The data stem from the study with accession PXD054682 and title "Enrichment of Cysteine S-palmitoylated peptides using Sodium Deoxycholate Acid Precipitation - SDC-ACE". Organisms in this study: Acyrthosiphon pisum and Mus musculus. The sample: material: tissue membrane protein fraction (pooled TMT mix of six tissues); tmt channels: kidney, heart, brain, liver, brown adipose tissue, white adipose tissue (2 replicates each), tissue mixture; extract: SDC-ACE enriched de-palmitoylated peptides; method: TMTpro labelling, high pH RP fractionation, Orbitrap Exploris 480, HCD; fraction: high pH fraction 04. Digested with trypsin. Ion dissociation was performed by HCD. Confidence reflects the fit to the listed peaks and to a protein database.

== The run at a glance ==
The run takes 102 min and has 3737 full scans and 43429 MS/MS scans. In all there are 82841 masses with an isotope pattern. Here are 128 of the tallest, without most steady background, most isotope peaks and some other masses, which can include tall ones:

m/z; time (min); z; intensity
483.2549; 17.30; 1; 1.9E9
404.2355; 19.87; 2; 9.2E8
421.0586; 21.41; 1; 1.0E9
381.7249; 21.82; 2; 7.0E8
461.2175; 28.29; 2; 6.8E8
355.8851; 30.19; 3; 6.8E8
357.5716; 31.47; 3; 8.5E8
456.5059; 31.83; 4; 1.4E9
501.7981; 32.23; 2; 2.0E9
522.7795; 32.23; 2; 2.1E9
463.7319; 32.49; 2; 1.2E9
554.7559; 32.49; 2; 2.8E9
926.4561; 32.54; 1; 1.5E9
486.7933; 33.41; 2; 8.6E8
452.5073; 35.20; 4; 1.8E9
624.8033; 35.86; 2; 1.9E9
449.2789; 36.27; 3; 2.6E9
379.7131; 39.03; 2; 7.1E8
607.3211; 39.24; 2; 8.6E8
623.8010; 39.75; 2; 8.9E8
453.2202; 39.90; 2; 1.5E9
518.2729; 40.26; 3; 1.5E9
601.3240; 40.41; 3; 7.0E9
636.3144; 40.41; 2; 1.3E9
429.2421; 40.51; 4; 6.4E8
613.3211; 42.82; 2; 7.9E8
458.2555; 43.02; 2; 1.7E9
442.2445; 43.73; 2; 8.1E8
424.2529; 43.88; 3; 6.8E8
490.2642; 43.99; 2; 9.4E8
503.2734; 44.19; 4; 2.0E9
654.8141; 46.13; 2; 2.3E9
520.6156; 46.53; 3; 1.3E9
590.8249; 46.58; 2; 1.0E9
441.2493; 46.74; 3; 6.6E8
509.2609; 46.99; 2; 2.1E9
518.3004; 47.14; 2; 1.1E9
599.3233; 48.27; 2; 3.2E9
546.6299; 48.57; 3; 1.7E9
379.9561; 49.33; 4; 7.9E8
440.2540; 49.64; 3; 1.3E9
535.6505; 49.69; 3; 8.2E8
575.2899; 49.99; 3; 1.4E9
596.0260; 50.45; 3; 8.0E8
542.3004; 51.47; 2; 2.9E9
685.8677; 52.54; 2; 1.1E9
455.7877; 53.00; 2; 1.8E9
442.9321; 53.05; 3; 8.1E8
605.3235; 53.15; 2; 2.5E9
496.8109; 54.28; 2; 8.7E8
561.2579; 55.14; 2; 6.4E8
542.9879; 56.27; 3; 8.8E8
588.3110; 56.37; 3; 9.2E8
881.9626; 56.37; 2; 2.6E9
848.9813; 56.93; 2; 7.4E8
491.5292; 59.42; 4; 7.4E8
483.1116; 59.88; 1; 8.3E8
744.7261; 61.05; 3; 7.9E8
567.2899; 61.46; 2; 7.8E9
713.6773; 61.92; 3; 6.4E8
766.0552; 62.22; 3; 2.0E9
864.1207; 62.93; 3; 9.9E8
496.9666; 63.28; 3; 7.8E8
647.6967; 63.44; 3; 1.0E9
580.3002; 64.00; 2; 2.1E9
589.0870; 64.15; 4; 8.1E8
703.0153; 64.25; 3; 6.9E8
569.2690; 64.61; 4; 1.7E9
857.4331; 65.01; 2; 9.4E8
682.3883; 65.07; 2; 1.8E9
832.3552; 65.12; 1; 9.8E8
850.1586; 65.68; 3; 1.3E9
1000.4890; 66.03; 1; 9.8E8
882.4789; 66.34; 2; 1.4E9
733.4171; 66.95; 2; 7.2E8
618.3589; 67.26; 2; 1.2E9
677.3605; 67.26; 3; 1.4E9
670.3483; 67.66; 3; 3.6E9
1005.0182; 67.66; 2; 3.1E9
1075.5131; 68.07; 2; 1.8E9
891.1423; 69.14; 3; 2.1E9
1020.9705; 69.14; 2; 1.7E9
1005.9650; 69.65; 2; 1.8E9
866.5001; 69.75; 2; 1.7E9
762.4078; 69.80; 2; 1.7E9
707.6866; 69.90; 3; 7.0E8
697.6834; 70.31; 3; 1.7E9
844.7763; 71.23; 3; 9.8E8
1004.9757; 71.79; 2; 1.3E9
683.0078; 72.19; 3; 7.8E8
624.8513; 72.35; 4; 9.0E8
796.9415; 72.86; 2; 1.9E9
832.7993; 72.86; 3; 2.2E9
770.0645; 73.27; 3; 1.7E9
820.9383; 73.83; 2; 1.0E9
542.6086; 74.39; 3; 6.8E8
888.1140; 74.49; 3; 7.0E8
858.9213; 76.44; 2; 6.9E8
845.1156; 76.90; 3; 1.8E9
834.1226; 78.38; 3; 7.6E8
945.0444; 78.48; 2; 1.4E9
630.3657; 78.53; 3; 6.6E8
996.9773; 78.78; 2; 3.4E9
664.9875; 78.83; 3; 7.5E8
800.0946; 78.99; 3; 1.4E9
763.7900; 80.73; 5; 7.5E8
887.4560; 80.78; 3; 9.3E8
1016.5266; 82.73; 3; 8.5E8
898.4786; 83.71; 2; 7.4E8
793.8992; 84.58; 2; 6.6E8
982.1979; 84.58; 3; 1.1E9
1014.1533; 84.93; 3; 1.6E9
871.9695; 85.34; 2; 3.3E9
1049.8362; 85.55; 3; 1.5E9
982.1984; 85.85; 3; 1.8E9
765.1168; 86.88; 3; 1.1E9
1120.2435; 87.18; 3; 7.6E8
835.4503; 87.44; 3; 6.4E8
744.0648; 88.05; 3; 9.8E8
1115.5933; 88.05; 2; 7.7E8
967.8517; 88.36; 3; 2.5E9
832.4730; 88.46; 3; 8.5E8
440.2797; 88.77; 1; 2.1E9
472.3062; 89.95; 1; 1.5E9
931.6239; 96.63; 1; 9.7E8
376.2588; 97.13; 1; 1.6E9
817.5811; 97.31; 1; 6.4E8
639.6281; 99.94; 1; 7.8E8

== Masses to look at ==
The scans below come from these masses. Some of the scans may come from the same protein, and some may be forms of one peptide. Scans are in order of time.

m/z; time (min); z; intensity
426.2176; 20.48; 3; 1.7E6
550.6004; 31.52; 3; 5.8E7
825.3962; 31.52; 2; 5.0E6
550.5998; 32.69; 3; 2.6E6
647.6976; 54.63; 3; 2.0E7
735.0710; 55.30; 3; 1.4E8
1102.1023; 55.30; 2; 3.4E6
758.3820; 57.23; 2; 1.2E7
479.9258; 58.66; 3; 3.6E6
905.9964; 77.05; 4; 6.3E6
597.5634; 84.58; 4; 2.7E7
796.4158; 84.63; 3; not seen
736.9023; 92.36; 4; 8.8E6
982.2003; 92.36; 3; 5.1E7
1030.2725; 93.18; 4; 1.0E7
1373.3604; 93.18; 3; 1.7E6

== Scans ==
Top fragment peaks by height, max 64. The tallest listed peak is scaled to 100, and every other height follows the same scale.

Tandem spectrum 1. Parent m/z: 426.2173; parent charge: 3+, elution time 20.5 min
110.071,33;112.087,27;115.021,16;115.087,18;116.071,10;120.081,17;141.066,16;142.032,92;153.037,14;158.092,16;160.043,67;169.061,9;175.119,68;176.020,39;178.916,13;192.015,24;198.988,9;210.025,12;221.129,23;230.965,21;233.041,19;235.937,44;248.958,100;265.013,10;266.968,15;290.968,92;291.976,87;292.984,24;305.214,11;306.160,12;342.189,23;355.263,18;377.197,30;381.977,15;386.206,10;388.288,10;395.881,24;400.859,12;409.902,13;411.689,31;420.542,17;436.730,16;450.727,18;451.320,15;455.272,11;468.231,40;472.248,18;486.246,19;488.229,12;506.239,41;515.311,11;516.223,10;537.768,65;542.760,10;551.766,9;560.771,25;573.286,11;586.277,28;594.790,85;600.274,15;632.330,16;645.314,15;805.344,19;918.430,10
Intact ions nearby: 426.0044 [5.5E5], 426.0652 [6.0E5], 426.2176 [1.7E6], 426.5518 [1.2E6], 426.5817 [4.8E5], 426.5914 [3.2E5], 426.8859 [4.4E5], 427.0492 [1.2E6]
Putative IDs: {"ANRLC[Carbamidomethyl]REAMR": "99%"}
Assignments:
y1 175.119
y2 306.160
y3 377.197
y4 506.239
y6²⁺ 411.689
y7²⁺ 468.231
b3 342.189
b4 455.272
b6²⁺ 386.206
b7²⁺ 450.727
b8²⁺ 486.246
b9²⁺ 551.766
y4-H2O 488.229
y5-NH3 645.314
y6-NH3 805.344
y7-NH3 918.430
y8-NH3²⁺ 537.768
y9-NH3²⁺ 594.790
b2-NH3 169.061
b9-H2O²⁺ 542.760
a2 158.092
parent-NH3³⁺ 420.542
imm. R-NH3 112.087

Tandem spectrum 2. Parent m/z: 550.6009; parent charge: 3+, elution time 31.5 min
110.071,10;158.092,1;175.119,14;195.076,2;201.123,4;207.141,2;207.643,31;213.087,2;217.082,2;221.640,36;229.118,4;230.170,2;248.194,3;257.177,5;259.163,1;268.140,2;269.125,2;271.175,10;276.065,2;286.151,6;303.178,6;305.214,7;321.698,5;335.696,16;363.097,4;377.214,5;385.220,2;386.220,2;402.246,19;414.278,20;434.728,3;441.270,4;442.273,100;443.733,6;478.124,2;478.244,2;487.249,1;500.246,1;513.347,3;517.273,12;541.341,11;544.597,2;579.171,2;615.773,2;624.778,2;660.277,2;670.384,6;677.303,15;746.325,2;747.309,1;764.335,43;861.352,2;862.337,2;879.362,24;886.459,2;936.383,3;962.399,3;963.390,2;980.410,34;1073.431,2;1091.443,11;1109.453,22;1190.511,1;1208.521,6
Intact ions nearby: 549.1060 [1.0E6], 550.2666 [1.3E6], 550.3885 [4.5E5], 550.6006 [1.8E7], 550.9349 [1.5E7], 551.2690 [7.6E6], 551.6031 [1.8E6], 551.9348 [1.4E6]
Putative IDs: {"[TMTpro]-HVETN[Deamidated]SC[Carbamidomethyl]DVQR": "99%"}
Assignments:
y1 175.119
y2 303.178
y3 402.246
y4 517.273
y5 677.303
y6 764.335
y7 879.362
y8 980.410
y9 1109.453
y10 1208.521
b1 442.273
b1²⁺ 221.640
b2 541.341
b2²⁺ 271.175
b3 670.384
b3²⁺ 335.696
b4²⁺ 386.220
b5 886.459
b5²⁺ 443.733
b6²⁺ 487.249
b8²⁺ 624.778
y1-NH3 158.092
y2-NH3 286.151
y3-NH3 385.220
y4-NH3 500.246
y5-NH3 660.277
y6-H2O 746.325
y6-NH3 747.309
y7-H2O 861.352
y7-NH3 862.337
y8-H2O 962.399
y8-NH3 963.390
y9-H2O 1091.443
y10-H2O 1190.511
b4-H2O²⁺ 377.214
b5-H2O²⁺ 434.728
b6-H2O²⁺ 478.244
b8-H2O²⁺ 615.773
a1 414.278
a2 513.347
parent-H2O³⁺ 544.597
int VE-CO 201.123
int TN[Deamidated] 217.082
int VE 229.118
int C[Carbamidomethyl]D 276.065
int N[Deamidated]SC[Carbamidomethyl] 363.097
int N[Deamidated]SC[Carbamidomethyl]D 478.124
imm. H 110.071
cleaved tag 305.214

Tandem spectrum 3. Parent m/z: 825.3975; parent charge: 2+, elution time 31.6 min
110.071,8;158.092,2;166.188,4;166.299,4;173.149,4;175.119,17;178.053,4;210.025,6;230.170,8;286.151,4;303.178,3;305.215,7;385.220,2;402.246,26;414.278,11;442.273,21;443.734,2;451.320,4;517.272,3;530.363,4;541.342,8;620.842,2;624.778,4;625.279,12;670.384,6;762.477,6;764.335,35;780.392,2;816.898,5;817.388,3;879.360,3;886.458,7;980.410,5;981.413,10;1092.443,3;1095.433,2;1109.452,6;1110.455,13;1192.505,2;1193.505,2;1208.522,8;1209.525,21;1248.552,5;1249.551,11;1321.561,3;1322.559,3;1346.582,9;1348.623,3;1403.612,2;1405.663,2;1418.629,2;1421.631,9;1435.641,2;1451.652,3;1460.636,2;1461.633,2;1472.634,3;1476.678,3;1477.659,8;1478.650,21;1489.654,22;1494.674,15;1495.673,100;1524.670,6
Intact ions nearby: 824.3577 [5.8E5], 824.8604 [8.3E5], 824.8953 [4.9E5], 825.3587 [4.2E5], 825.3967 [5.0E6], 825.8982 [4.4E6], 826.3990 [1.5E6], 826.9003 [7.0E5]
Same neutral mass as scan 2, in a different charge state and at about the same time. Recurring here: that scan's y2, y3, y4, y6, y7, y8, y9 and y10.
Putative IDs: {"[TMTpro]-HVETN[Deamidated]SC[Carbamidomethyl]DVQR": "99%"}
Assignments:
y1 175.119
y2 303.178
y3 402.246
y4 517.272
y6 764.335
y7 879.360
y8 980.410
y9 1109.452
y10 1208.522
b1 442.273
b2 541.342
b3 670.384
b5 886.458
b5²⁺ 443.734
b8 1248.552
b8²⁺ 624.778
y1-NH3 158.092
y2-NH3 286.151
y3-NH3 385.220
a1 414.278
imm. H 110.071
cleaved tag 305.215

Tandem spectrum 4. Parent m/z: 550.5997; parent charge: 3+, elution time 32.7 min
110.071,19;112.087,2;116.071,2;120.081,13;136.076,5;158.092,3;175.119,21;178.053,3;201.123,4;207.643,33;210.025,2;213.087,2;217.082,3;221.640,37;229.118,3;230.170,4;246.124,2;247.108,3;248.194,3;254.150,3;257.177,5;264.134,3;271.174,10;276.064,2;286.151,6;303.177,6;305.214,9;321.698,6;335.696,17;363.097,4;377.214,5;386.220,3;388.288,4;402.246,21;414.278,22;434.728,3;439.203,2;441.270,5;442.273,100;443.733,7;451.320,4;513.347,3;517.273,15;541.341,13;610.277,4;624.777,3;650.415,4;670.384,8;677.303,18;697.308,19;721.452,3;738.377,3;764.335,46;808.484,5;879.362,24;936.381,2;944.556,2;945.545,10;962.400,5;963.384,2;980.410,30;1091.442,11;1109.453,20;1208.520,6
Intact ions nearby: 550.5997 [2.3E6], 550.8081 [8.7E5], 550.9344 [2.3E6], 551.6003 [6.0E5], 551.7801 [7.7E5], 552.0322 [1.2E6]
Same neutral mass as scan 3, in a different charge state. The peaks in common include that scan's y2, y3, y4, y6, y7, y8, y9 and y10.
Putative IDs: {"[TMTpro]-HVETN[Deamidated]SC[Carbamidomethyl]DVQR": "99%"}
Assignments:
y1 175.119
y2 303.177
y3 402.246
y4 517.273
y5 677.303
y6 764.335
y7 879.362
y8 980.410
y9 1109.453
y10 1208.520
b1 442.273
b1²⁺ 221.640
b2 541.341
b2²⁺ 271.174
b3 670.384
b3²⁺ 335.696
b4²⁺ 386.220
b5²⁺ 443.733
b8²⁺ 624.777
y1-NH3 158.092
y2-NH3 286.151
y8-H2O 962.400
y8-NH3 963.384
y9-H2O 1091.442
b4-H2O²⁺ 377.214
b5-H2O²⁺ 434.728
a1 414.278
a2 513.347
int VE-CO 201.123
int TN[Deamidated] 217.082
int VE 229.118
int C[Carbamidomethyl]D 276.064
int N[Deamidated]SC[Carbamidomethyl] 363.097
imm. H 110.071
imm. R-NH3 112.087
cleaved tag 305.214

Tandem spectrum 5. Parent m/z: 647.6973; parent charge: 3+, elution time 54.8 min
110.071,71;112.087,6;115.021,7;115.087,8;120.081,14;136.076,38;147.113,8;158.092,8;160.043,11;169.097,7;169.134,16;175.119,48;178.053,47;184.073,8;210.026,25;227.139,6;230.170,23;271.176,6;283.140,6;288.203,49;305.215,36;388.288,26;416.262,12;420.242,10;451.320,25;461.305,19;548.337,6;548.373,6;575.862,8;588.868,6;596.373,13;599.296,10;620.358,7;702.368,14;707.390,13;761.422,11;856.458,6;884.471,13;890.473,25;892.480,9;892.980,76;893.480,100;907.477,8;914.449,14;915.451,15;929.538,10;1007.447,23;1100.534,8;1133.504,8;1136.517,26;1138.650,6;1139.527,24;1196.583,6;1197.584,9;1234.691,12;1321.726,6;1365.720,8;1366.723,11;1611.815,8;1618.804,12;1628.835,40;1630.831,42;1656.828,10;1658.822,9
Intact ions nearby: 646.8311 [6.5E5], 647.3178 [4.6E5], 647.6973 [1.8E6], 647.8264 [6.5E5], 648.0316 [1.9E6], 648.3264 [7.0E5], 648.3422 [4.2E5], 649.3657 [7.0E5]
Putative IDs: {"[TMTpro]-DSLSPC[Carbamidomethyl]K[TMTpro]EAGLR": "99%"}
Assignments:
y1 175.119
y2 288.203
y4 416.262
y8 1234.691
y9 1321.726
y11²⁺ 761.422
b1 420.242
b3 620.358
b4 707.390
y1-NH3 158.092
y2-NH3 271.176
imm. R-NH3 112.087
cleaved tag 305.215

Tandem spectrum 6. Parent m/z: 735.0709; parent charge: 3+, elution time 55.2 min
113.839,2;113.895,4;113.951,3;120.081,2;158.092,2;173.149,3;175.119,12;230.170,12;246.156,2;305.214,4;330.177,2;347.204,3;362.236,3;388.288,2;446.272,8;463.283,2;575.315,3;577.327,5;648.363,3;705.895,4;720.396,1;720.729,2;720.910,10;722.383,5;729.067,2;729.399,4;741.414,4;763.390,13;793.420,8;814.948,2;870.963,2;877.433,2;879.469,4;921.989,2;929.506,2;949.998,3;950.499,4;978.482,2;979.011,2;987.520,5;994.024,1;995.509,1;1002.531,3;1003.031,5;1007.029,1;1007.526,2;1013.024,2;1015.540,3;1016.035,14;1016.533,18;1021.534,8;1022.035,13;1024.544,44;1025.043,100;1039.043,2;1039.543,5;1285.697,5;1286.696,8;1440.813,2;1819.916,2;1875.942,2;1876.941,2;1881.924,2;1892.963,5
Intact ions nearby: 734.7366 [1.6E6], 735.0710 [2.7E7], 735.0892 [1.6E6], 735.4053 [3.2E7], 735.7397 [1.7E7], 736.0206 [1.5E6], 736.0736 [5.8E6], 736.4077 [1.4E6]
Putative IDs: {"[TMTpro]-GTNADNTK[TMTpro]AFEVTAR": "99%"}
Assignments:
y1 175.119
y2 246.156
y3 347.204
y4 446.272
y5 575.315
y6 722.383
y7 793.420
y10 1440.813
y10²⁺ 720.910
y13²⁺ 870.963
b1 362.236
b2 463.283
b3 577.327
b4 648.363
b5 763.390
b6 877.433
b7 978.482
b8²⁺ 705.895
b9²⁺ 741.414
b10²⁺ 814.948
b11²⁺ 879.469
y1-NH3 158.092
y3-NH3 330.177
parent-H2O³⁺ 729.067
parent-NH3³⁺ 729.399
imm. F 120.081
cleaved tag 305.214

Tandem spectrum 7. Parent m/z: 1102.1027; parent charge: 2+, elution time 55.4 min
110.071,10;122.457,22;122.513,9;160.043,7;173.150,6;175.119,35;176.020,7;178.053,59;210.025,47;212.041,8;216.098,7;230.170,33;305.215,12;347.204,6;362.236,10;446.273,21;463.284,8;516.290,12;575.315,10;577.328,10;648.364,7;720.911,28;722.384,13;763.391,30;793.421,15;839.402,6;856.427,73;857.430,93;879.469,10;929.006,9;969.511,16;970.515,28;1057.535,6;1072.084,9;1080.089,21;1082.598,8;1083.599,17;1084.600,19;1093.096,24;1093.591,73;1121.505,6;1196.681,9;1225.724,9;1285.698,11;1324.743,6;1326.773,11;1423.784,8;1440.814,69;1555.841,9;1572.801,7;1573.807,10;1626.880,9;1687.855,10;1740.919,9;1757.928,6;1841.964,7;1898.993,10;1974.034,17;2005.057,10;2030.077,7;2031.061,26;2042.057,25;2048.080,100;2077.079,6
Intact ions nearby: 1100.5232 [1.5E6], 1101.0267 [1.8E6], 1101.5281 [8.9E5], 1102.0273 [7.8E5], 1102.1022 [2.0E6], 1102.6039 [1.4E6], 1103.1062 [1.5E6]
The same neutral mass as scan 6, at another charge and at about the same time. Shared peaks include scan 6's y1, y3, y4, y5, y6, y7, y10 and y10²⁺.
Putative IDs: {"[TMTpro]-GTNADNTK[TMTpro]AFEVTAR": "99%"}
Assignments:
y1 175.119
y3 347.204
y4 446.273
y5 575.315
y6 722.384
y7 793.421
y8 1225.724
y9 1326.773
y10 1440.814
y10²⁺ 720.911
y11 1555.841
y12 1626.880
y13 1740.919
y14 1841.964
b1 362.236
b2 463.284
b3 577.328
b4 648.364
b5 763.391
b11 1757.928
b11²⁺ 879.469
b12²⁺ 929.006
y10-NH3 1423.784
b13-H2O²⁺ 970.515
parent-H2O²⁺ 1093.096
parent-NH3²⁺ 1093.591
cleaved tag 305.215

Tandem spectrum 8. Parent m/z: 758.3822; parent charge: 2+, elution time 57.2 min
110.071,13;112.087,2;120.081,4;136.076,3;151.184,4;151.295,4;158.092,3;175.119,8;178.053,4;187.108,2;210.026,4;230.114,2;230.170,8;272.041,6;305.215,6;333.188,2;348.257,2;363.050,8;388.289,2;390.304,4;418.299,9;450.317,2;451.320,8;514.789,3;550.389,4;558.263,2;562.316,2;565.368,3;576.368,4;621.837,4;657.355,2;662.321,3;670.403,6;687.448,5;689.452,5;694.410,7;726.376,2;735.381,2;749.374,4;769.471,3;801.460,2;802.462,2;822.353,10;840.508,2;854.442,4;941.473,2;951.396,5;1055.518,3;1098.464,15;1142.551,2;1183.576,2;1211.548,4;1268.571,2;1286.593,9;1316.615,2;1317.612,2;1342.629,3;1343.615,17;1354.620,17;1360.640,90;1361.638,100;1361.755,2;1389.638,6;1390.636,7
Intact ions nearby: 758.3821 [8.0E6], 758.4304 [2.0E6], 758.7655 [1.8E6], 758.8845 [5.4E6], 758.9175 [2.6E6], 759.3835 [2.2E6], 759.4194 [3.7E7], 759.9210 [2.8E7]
Putative IDs: {"[TMTpro]-LFEC[Carbamidomethyl]SNQTGR": "99%"}
Assignments:
y1 175.119
y3 333.188
y6 662.321
y7 822.353
y8 951.396
y9 1098.464
b1 418.299
b2 565.368
b3 694.410
b4 854.442
b5 941.473
b6 1055.518
b7 1183.576
y1-NH3 158.092
y5-NH3 558.263
a1 390.304
parent-H2O²⁺ 749.374
imm. R-NH3 112.087
imm. F 120.081
cleaved tag 305.215

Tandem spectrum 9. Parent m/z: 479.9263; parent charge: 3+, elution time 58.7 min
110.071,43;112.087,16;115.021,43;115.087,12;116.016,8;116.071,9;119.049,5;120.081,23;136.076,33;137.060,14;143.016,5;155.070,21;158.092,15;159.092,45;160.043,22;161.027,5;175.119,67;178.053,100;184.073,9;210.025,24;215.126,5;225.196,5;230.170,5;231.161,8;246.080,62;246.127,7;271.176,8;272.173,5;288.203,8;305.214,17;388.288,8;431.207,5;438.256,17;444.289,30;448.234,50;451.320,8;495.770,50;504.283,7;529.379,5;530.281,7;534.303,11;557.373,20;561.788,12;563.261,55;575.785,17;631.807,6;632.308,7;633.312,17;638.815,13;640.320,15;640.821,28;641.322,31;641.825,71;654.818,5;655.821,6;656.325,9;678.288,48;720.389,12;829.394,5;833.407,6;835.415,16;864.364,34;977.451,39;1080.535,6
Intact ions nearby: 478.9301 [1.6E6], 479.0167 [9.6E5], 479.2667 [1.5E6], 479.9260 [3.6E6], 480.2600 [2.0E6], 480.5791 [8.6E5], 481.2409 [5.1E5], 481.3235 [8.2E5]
Putative IDs: {"[TMTpro]-RLWDDC[Carbamidomethyl]IR": "99%"}
Assignments:
y1 175.119
y2 288.203
y3 448.234
y4 563.261
y5 678.288
y6 864.364
y7 977.451
b1²⁺ 231.161
b4²⁺ 438.256
b5²⁺ 495.770
b6²⁺ 575.785
y1-NH3 158.092
y2-NH3 271.176
y3-NH3 431.207
b2-NH3 557.373
imm. R-NH3 112.087
imm. W 159.092
cleaved tag 305.214

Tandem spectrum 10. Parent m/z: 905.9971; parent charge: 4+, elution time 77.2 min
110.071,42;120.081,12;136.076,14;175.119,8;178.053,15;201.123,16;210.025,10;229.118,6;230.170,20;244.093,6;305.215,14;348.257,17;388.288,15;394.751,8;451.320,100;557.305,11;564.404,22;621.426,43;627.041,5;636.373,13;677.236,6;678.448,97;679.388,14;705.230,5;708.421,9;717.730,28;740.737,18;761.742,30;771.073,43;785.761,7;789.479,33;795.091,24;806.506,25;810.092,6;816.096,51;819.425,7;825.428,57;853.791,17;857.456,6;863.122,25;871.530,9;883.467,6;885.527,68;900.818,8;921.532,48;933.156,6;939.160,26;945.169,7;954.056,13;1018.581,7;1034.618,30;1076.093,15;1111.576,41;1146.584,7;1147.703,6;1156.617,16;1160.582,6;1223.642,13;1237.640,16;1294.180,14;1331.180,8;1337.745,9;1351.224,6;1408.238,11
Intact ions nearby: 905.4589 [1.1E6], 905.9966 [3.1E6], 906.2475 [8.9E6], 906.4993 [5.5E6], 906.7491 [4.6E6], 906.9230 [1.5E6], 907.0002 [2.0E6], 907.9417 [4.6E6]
Putative IDs: {"EVATRPLTQDLLK[TMTpro]HEDC[Carbamidomethyl]YILDQGGLK[TMTpro]": "99%"}
Assignments:
y1 451.320
y2 564.404
y3 621.426
y4 678.448
y5 806.506
y6 921.532
y7 1034.618
y8 1147.703
b2 229.118
b5 557.305
b10 1111.576
b12 1337.745
b13²⁺ 885.527
b14²⁺ 954.056
b14³⁺ 636.373
b15²⁺ 1018.581
b15³⁺ 679.388
b16²⁺ 1076.093
b16³⁺ 717.730
b17³⁺ 771.073
b18²⁺ 1237.640
b18³⁺ 825.428
b19²⁺ 1294.180
b19³⁺ 863.122
b20³⁺ 900.818
b21²⁺ 1408.238
b21³⁺ 939.160
y5-NH3 789.479
a2 201.123
int QD 244.093
imm. H 110.071
imm. Y 136.076
cleaved tag 305.215

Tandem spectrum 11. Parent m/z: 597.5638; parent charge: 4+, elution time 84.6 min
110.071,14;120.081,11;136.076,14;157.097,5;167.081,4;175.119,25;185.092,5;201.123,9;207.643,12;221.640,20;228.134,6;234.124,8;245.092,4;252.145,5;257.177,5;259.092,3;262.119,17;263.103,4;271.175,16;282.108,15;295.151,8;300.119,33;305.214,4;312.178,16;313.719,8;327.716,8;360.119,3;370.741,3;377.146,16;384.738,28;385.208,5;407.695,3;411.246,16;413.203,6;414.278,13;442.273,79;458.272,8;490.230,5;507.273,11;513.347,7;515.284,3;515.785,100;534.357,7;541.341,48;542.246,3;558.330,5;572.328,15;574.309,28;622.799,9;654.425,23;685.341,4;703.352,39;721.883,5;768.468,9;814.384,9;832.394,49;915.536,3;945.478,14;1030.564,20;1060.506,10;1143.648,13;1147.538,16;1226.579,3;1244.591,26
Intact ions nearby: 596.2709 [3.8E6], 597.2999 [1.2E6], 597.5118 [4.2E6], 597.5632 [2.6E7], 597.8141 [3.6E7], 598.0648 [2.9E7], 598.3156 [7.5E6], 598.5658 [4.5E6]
Putative IDs: {"[TMTpro]-HVINFDLPSDIEEYVHR": "99%"}
Assignments:
y1 175.119
y2 312.178
y3 411.246
y4 574.309
y5 703.352
y6 832.394
y7 945.478
y8 1060.506
y9 1147.538
y10 1244.591
y10²⁺ 622.799
b1 442.273
b1²⁺ 221.640
b2 541.341
b2²⁺ 271.175
b3 654.425
b3²⁺ 327.716
b4 768.468
b4²⁺ 384.738
b5 915.536
b5²⁺ 458.272
b6 1030.564
b6²⁺ 515.785
b7 1143.648
b7²⁺ 572.328
b10²⁺ 721.883
y2-NH3 295.151
y5-H2O 685.341
y6-H2O 814.384
y6-H2O²⁺ 407.695
y10-H2O 1226.579
b6-NH3²⁺ 507.273
a1 414.278
a2 513.347
int PS-CO 157.097
int PS-H2O 167.081
int PS 185.092
int IN 228.134
int NF-CO 234.124
int EE 259.092
int NF 262.119
int FD 263.103
int PSD-H2O 282.108
int PSD 300.119
int NFD 377.146
int DLPS 413.203
int INFD 490.230
int PSDIE 542.246
imm. H 110.071
imm. F 120.081
imm. Y 136.076
cleaved tag 305.214

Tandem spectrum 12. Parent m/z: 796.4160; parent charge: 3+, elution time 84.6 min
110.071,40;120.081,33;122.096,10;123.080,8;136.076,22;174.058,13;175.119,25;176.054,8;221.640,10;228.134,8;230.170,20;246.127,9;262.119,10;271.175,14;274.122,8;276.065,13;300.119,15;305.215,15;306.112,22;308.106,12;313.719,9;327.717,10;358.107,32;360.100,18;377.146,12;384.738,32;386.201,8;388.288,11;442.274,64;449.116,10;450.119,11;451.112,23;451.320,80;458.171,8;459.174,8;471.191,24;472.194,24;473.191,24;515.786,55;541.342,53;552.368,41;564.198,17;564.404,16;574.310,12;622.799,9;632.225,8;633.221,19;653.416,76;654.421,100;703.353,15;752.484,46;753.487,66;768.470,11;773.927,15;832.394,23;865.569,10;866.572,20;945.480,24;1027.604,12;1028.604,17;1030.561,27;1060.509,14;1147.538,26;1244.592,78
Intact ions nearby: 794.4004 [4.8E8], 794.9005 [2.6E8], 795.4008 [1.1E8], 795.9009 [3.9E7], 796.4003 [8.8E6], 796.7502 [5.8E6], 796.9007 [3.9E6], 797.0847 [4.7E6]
Same neutral mass as scan 11, at another charge and at about the same time. The peaks in common include scan 11's y4, y5, y6, y7, y8, y9, y10 and y10²⁺.
Putative IDs: {"[TMTpro]-HVINFDLPSDIEEYVHR": "99%"}
Assignments:
y1 175.119
y4 574.310
y5 703.353
y6 832.394
y7 945.480
y8 1060.509
y9 1147.538
y10 1244.592
y10²⁺ 622.799
b1 442.274
b1²⁺ 221.640
b2 541.342
b2²⁺ 271.175
b3 654.421
b3²⁺ 327.717
b4 768.470
b4²⁺ 384.738
b6 1030.561
b6²⁺ 515.786
int IN 228.134
int NF 262.119
int PSD 300.119
int NFD 377.146
imm. H 110.071
imm. F 120.081
imm. Y 136.076
cleaved tag 305.215

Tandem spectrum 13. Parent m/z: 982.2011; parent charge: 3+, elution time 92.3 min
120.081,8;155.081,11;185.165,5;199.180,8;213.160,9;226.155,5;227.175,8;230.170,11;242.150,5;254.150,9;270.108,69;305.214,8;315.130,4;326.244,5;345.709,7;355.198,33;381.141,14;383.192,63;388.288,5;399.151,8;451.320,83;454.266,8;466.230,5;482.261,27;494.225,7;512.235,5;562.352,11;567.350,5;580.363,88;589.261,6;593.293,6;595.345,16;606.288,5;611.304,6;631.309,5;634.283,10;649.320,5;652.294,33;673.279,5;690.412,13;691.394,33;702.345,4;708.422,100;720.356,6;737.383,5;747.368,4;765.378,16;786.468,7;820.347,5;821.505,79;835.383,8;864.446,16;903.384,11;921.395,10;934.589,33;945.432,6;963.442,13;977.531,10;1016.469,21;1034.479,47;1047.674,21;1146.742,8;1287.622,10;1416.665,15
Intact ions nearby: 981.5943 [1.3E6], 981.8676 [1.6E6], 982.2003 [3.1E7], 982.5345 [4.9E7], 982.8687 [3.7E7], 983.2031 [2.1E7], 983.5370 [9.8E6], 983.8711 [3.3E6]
Putative IDs: {"ITFTGEADQAPGVEPGDIVLLLQEK[TMTpro]": "99%"}
Assignments:
y1 451.320
y2 580.363
y3 708.422
y4 821.505
y5 934.589
y6 1047.674
y7 1146.742
b6 649.320
b7 720.356
b8 835.383
b9 963.442
b10 1034.479
b13 1287.622
b14 1416.665
y2-H2O 562.352
y3-H2O 690.412
y3-NH3 691.394
y3-H2O²⁺ 345.709
b6-H2O 631.309
b7-H2O 702.345
b9-H2O 945.432
b10-H2O 1016.469
int PG 155.081
int IV-CO 185.165
int LL-CO 199.180
int IV 213.160
int LL 227.175
int LQ 242.150
int PGV 254.150
int PGD 270.108
int ADQ 315.130
int IVL 326.244
int PGVE 383.192
int EPGD 399.151
int PGDIV 482.261
int PGDIVL 595.345
imm. F 120.081
cleaved tag 305.214

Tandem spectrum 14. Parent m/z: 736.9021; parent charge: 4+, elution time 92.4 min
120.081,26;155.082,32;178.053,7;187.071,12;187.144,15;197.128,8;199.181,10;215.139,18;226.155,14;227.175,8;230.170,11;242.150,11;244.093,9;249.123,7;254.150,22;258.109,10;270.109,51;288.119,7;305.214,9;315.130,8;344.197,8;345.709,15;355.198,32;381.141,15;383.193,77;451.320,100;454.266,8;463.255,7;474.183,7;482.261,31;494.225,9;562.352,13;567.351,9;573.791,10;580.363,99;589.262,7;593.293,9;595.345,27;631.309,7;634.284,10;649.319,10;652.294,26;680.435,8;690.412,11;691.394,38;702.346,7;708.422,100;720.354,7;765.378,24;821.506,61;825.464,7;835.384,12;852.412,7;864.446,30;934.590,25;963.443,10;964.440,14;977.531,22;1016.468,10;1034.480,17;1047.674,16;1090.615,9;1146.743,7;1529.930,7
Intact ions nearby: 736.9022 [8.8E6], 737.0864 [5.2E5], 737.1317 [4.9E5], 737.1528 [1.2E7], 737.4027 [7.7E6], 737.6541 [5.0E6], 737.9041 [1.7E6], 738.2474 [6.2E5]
The same neutral mass as scan 13, at another charge and at about the same time. Recurring here: that scan's b10, y1, y2, y3, y4, y5, y6 and y7.
Putative IDs: {"ITFTGEADQAPGVEPGDIVLLLQEK[TMTpro]": "99%"}
Assignments:
y1 451.320
y2 580.363
y3 708.422
y4 821.506
y5 934.590
y6 1047.674
y7 1146.743
b2 215.139
b4 463.255
b6 649.319
b7 720.354
b8 835.384
b9 963.443
b10 1034.480
y2-H2O 562.352
y3-H2O 690.412
y3-NH3 691.394
y3-H2O²⁺ 345.709
b2-H2O 197.128
b3-H2O 344.197
b6-H2O 631.309
b7-H2O 702.346
b10-H2O 1016.468
a2 187.144
int PG 155.082
int GE 187.071
int LL-CO 199.181
int LL 227.175
int LQ 242.150
int DQ 244.093
int TF 249.123
int PGV 254.150
int QE 258.109
int PGD 270.109
int TGE 288.119
int ADQ 315.130
int PGVE 383.193
int PGDIV 482.261
int PGDIVL 595.345
imm. F 120.081
cleaved tag 305.214

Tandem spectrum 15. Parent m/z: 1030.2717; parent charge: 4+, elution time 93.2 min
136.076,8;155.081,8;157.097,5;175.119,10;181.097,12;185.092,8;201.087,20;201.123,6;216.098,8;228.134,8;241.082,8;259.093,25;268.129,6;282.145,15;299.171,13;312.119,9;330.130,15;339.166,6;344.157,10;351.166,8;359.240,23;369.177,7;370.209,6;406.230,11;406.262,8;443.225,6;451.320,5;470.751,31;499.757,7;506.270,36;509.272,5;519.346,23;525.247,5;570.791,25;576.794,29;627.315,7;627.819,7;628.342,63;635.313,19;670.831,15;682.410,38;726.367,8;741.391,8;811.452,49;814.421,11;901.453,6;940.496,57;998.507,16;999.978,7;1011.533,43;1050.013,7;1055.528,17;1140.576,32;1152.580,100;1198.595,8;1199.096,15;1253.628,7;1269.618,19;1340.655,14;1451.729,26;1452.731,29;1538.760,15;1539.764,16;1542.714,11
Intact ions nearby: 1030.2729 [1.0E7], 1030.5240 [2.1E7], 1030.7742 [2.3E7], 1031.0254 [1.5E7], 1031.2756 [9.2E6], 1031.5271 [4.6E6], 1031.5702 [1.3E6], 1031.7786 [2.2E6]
Putative IDs: {"[TMTpro]-TLYEEAEEASDISQQVANLAISPTTPGPSWPGDALR": "99%"}
Assignments:
y1 175.119
y3 359.240
y6 628.342
y7 814.421
y8 901.453
y9 998.507
y9²⁺ 499.757
y10 1055.528
y11 1152.580
y11²⁺ 576.794
y12 1253.628
y12²⁺ 627.315
y14 1451.729
y14²⁺ 726.367
y15 1538.760
b1 406.262
b2 519.346
b3 682.410
b4 811.452
b5 940.496
b6 1011.533
b7 1140.576
b8 1269.618
b9 1340.655
b11 1542.714
int PG 155.081
int SP-CO 157.097
int SP 185.092
int EA 201.087
int IS 201.123
int SQ 216.098
int QV 228.134
int EE-H2O 241.082
int EE 259.093
int QVA 299.171
int EEA-H2O 312.119
int EEA 330.130
int PGPS 339.166
int SQQ 344.157
int ANLA 370.209
int SQQV 443.225
int PGPSW 525.247
imm. Y 136.076
y12²⁺ 13C 627.819
y14 13C 1452.731
y15 13C 1539.764

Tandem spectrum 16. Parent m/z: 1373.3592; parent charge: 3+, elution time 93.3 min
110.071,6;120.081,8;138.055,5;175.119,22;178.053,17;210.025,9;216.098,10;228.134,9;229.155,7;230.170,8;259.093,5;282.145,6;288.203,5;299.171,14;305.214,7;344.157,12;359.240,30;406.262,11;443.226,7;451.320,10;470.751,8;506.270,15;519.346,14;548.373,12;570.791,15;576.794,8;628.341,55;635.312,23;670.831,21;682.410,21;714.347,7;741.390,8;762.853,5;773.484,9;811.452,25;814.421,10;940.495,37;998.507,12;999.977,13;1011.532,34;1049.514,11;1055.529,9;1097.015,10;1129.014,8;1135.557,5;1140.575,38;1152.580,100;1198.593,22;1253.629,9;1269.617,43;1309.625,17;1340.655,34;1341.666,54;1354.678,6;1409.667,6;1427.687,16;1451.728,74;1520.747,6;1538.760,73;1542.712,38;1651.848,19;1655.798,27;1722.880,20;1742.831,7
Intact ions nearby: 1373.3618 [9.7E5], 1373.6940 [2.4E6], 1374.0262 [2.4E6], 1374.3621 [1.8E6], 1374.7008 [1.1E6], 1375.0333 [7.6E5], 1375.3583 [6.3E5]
Same neutral mass as scan 15, in a different charge state and at about the same time. Shared peaks include scan 15's y7, y9, y10, y11, y11²⁺, y12, y14 and y15.
Putative IDs: {"[TMTpro]-TLYEEAEEASDISQQVANLAISPTTPGPSWPGDALR": "99%"}
Assignments:
y1 175.119
y2 288.203
y3 359.240
y6 628.341
y7 814.421
y9 998.507
y10 1055.529
y11 1152.580
y11²⁺ 576.794
y12 1253.629
y13 1354.678
y14 1451.728
y15 1538.760
y16 1651.848
y17 1722.880
b1 406.262
b2 519.346
b3 682.410
b4 811.452
b5 940.495
b6 1011.532
b7 1140.575
b8 1269.617
b9 1340.655
b10 1427.687
b11 1542.712
b12 1655.798
b13 1742.831
y11-NH3 1135.557
y15-H2O 1520.747
b10-H2O 1409.667
int SQ 216.098
int QV 228.134
int EE 259.093
int QVA 299.171
int SQQ 344.157
int SQQV 443.226
cleaved tag 305.214
b9 13C 1341.666

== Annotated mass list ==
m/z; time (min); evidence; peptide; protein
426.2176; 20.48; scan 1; ANRLC[Carbamidomethyl]REAMR; Ncdn
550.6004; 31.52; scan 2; [TMTpro]-HVETN[Deamidated]SC[Carbamidomethyl]DVQR; Vil1
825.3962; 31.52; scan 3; [TMTpro]-HVETN[Deamidated]SC[Carbamidomethyl]DVQR; Vil1
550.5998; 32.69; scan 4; [TMTpro]-HVETN[Deamidated]SC[Carbamidomethyl]DVQR; Vil1
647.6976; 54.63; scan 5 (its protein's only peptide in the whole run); [TMTpro]-DSLSPC[Carbamidomethyl]K[TMTpro]EAGLR; Mpp2 (rests on one peptide)
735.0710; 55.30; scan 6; [TMTpro]-GTNADNTK[TMTpro]AFEVTAR; Vil1
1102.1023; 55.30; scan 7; [TMTpro]-GTNADNTK[TMTpro]AFEVTAR; Vil1
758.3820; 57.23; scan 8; [TMTpro]-LFEC[Carbamidomethyl]SNQTGR; Vil1
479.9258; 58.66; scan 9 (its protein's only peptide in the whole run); [TMTpro]-RLWDDC[Carbamidomethyl]IR; Noa1 (rests on one peptide)
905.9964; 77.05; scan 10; EVATRPLTQDLLK[TMTpro]HEDC[Carbamidomethyl]YILDQGGLK[TMTpro]; Vil1
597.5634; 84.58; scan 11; [TMTpro]-HVINFDLPSDIEEYVHR; D1Pas1 (or a close relative)
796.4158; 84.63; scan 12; [TMTpro]-HVINFDLPSDIEEYVHR; D1Pas1 (or a close relative)
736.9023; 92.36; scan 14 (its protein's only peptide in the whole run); ITFTGEADQAPGVEPGDIVLLLQEK[TMTpro]; Dnaja2 (rests on one peptide)
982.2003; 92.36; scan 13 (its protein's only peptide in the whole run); ITFTGEADQAPGVEPGDIVLLLQEK[TMTpro]; Dnaja2 (rests on one peptide)
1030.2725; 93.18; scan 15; [TMTpro]-TLYEEAEEASDISQQVANLAISPTTPGPSWPGDALR; Ncdn
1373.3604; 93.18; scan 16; [TMTpro]-TLYEEAEEASDISQQVANLAISPTTPGPSWPGDALR; Ncdn

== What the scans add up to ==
- Scans 1, 15 and 16: 2 peptides of Neurochondrin (Ncdn, Q9Z0E0). These scans cover residues 427-462 and 697-706 of its 729 residues.
- Scans 2, 3, 4, 6, 7, 8 and 10: 4 peptides of Villin-1 (Vil1, Q62468). These scans cover residues 128-138, 269-294, 522-536 and 621-630 of its 827 residues.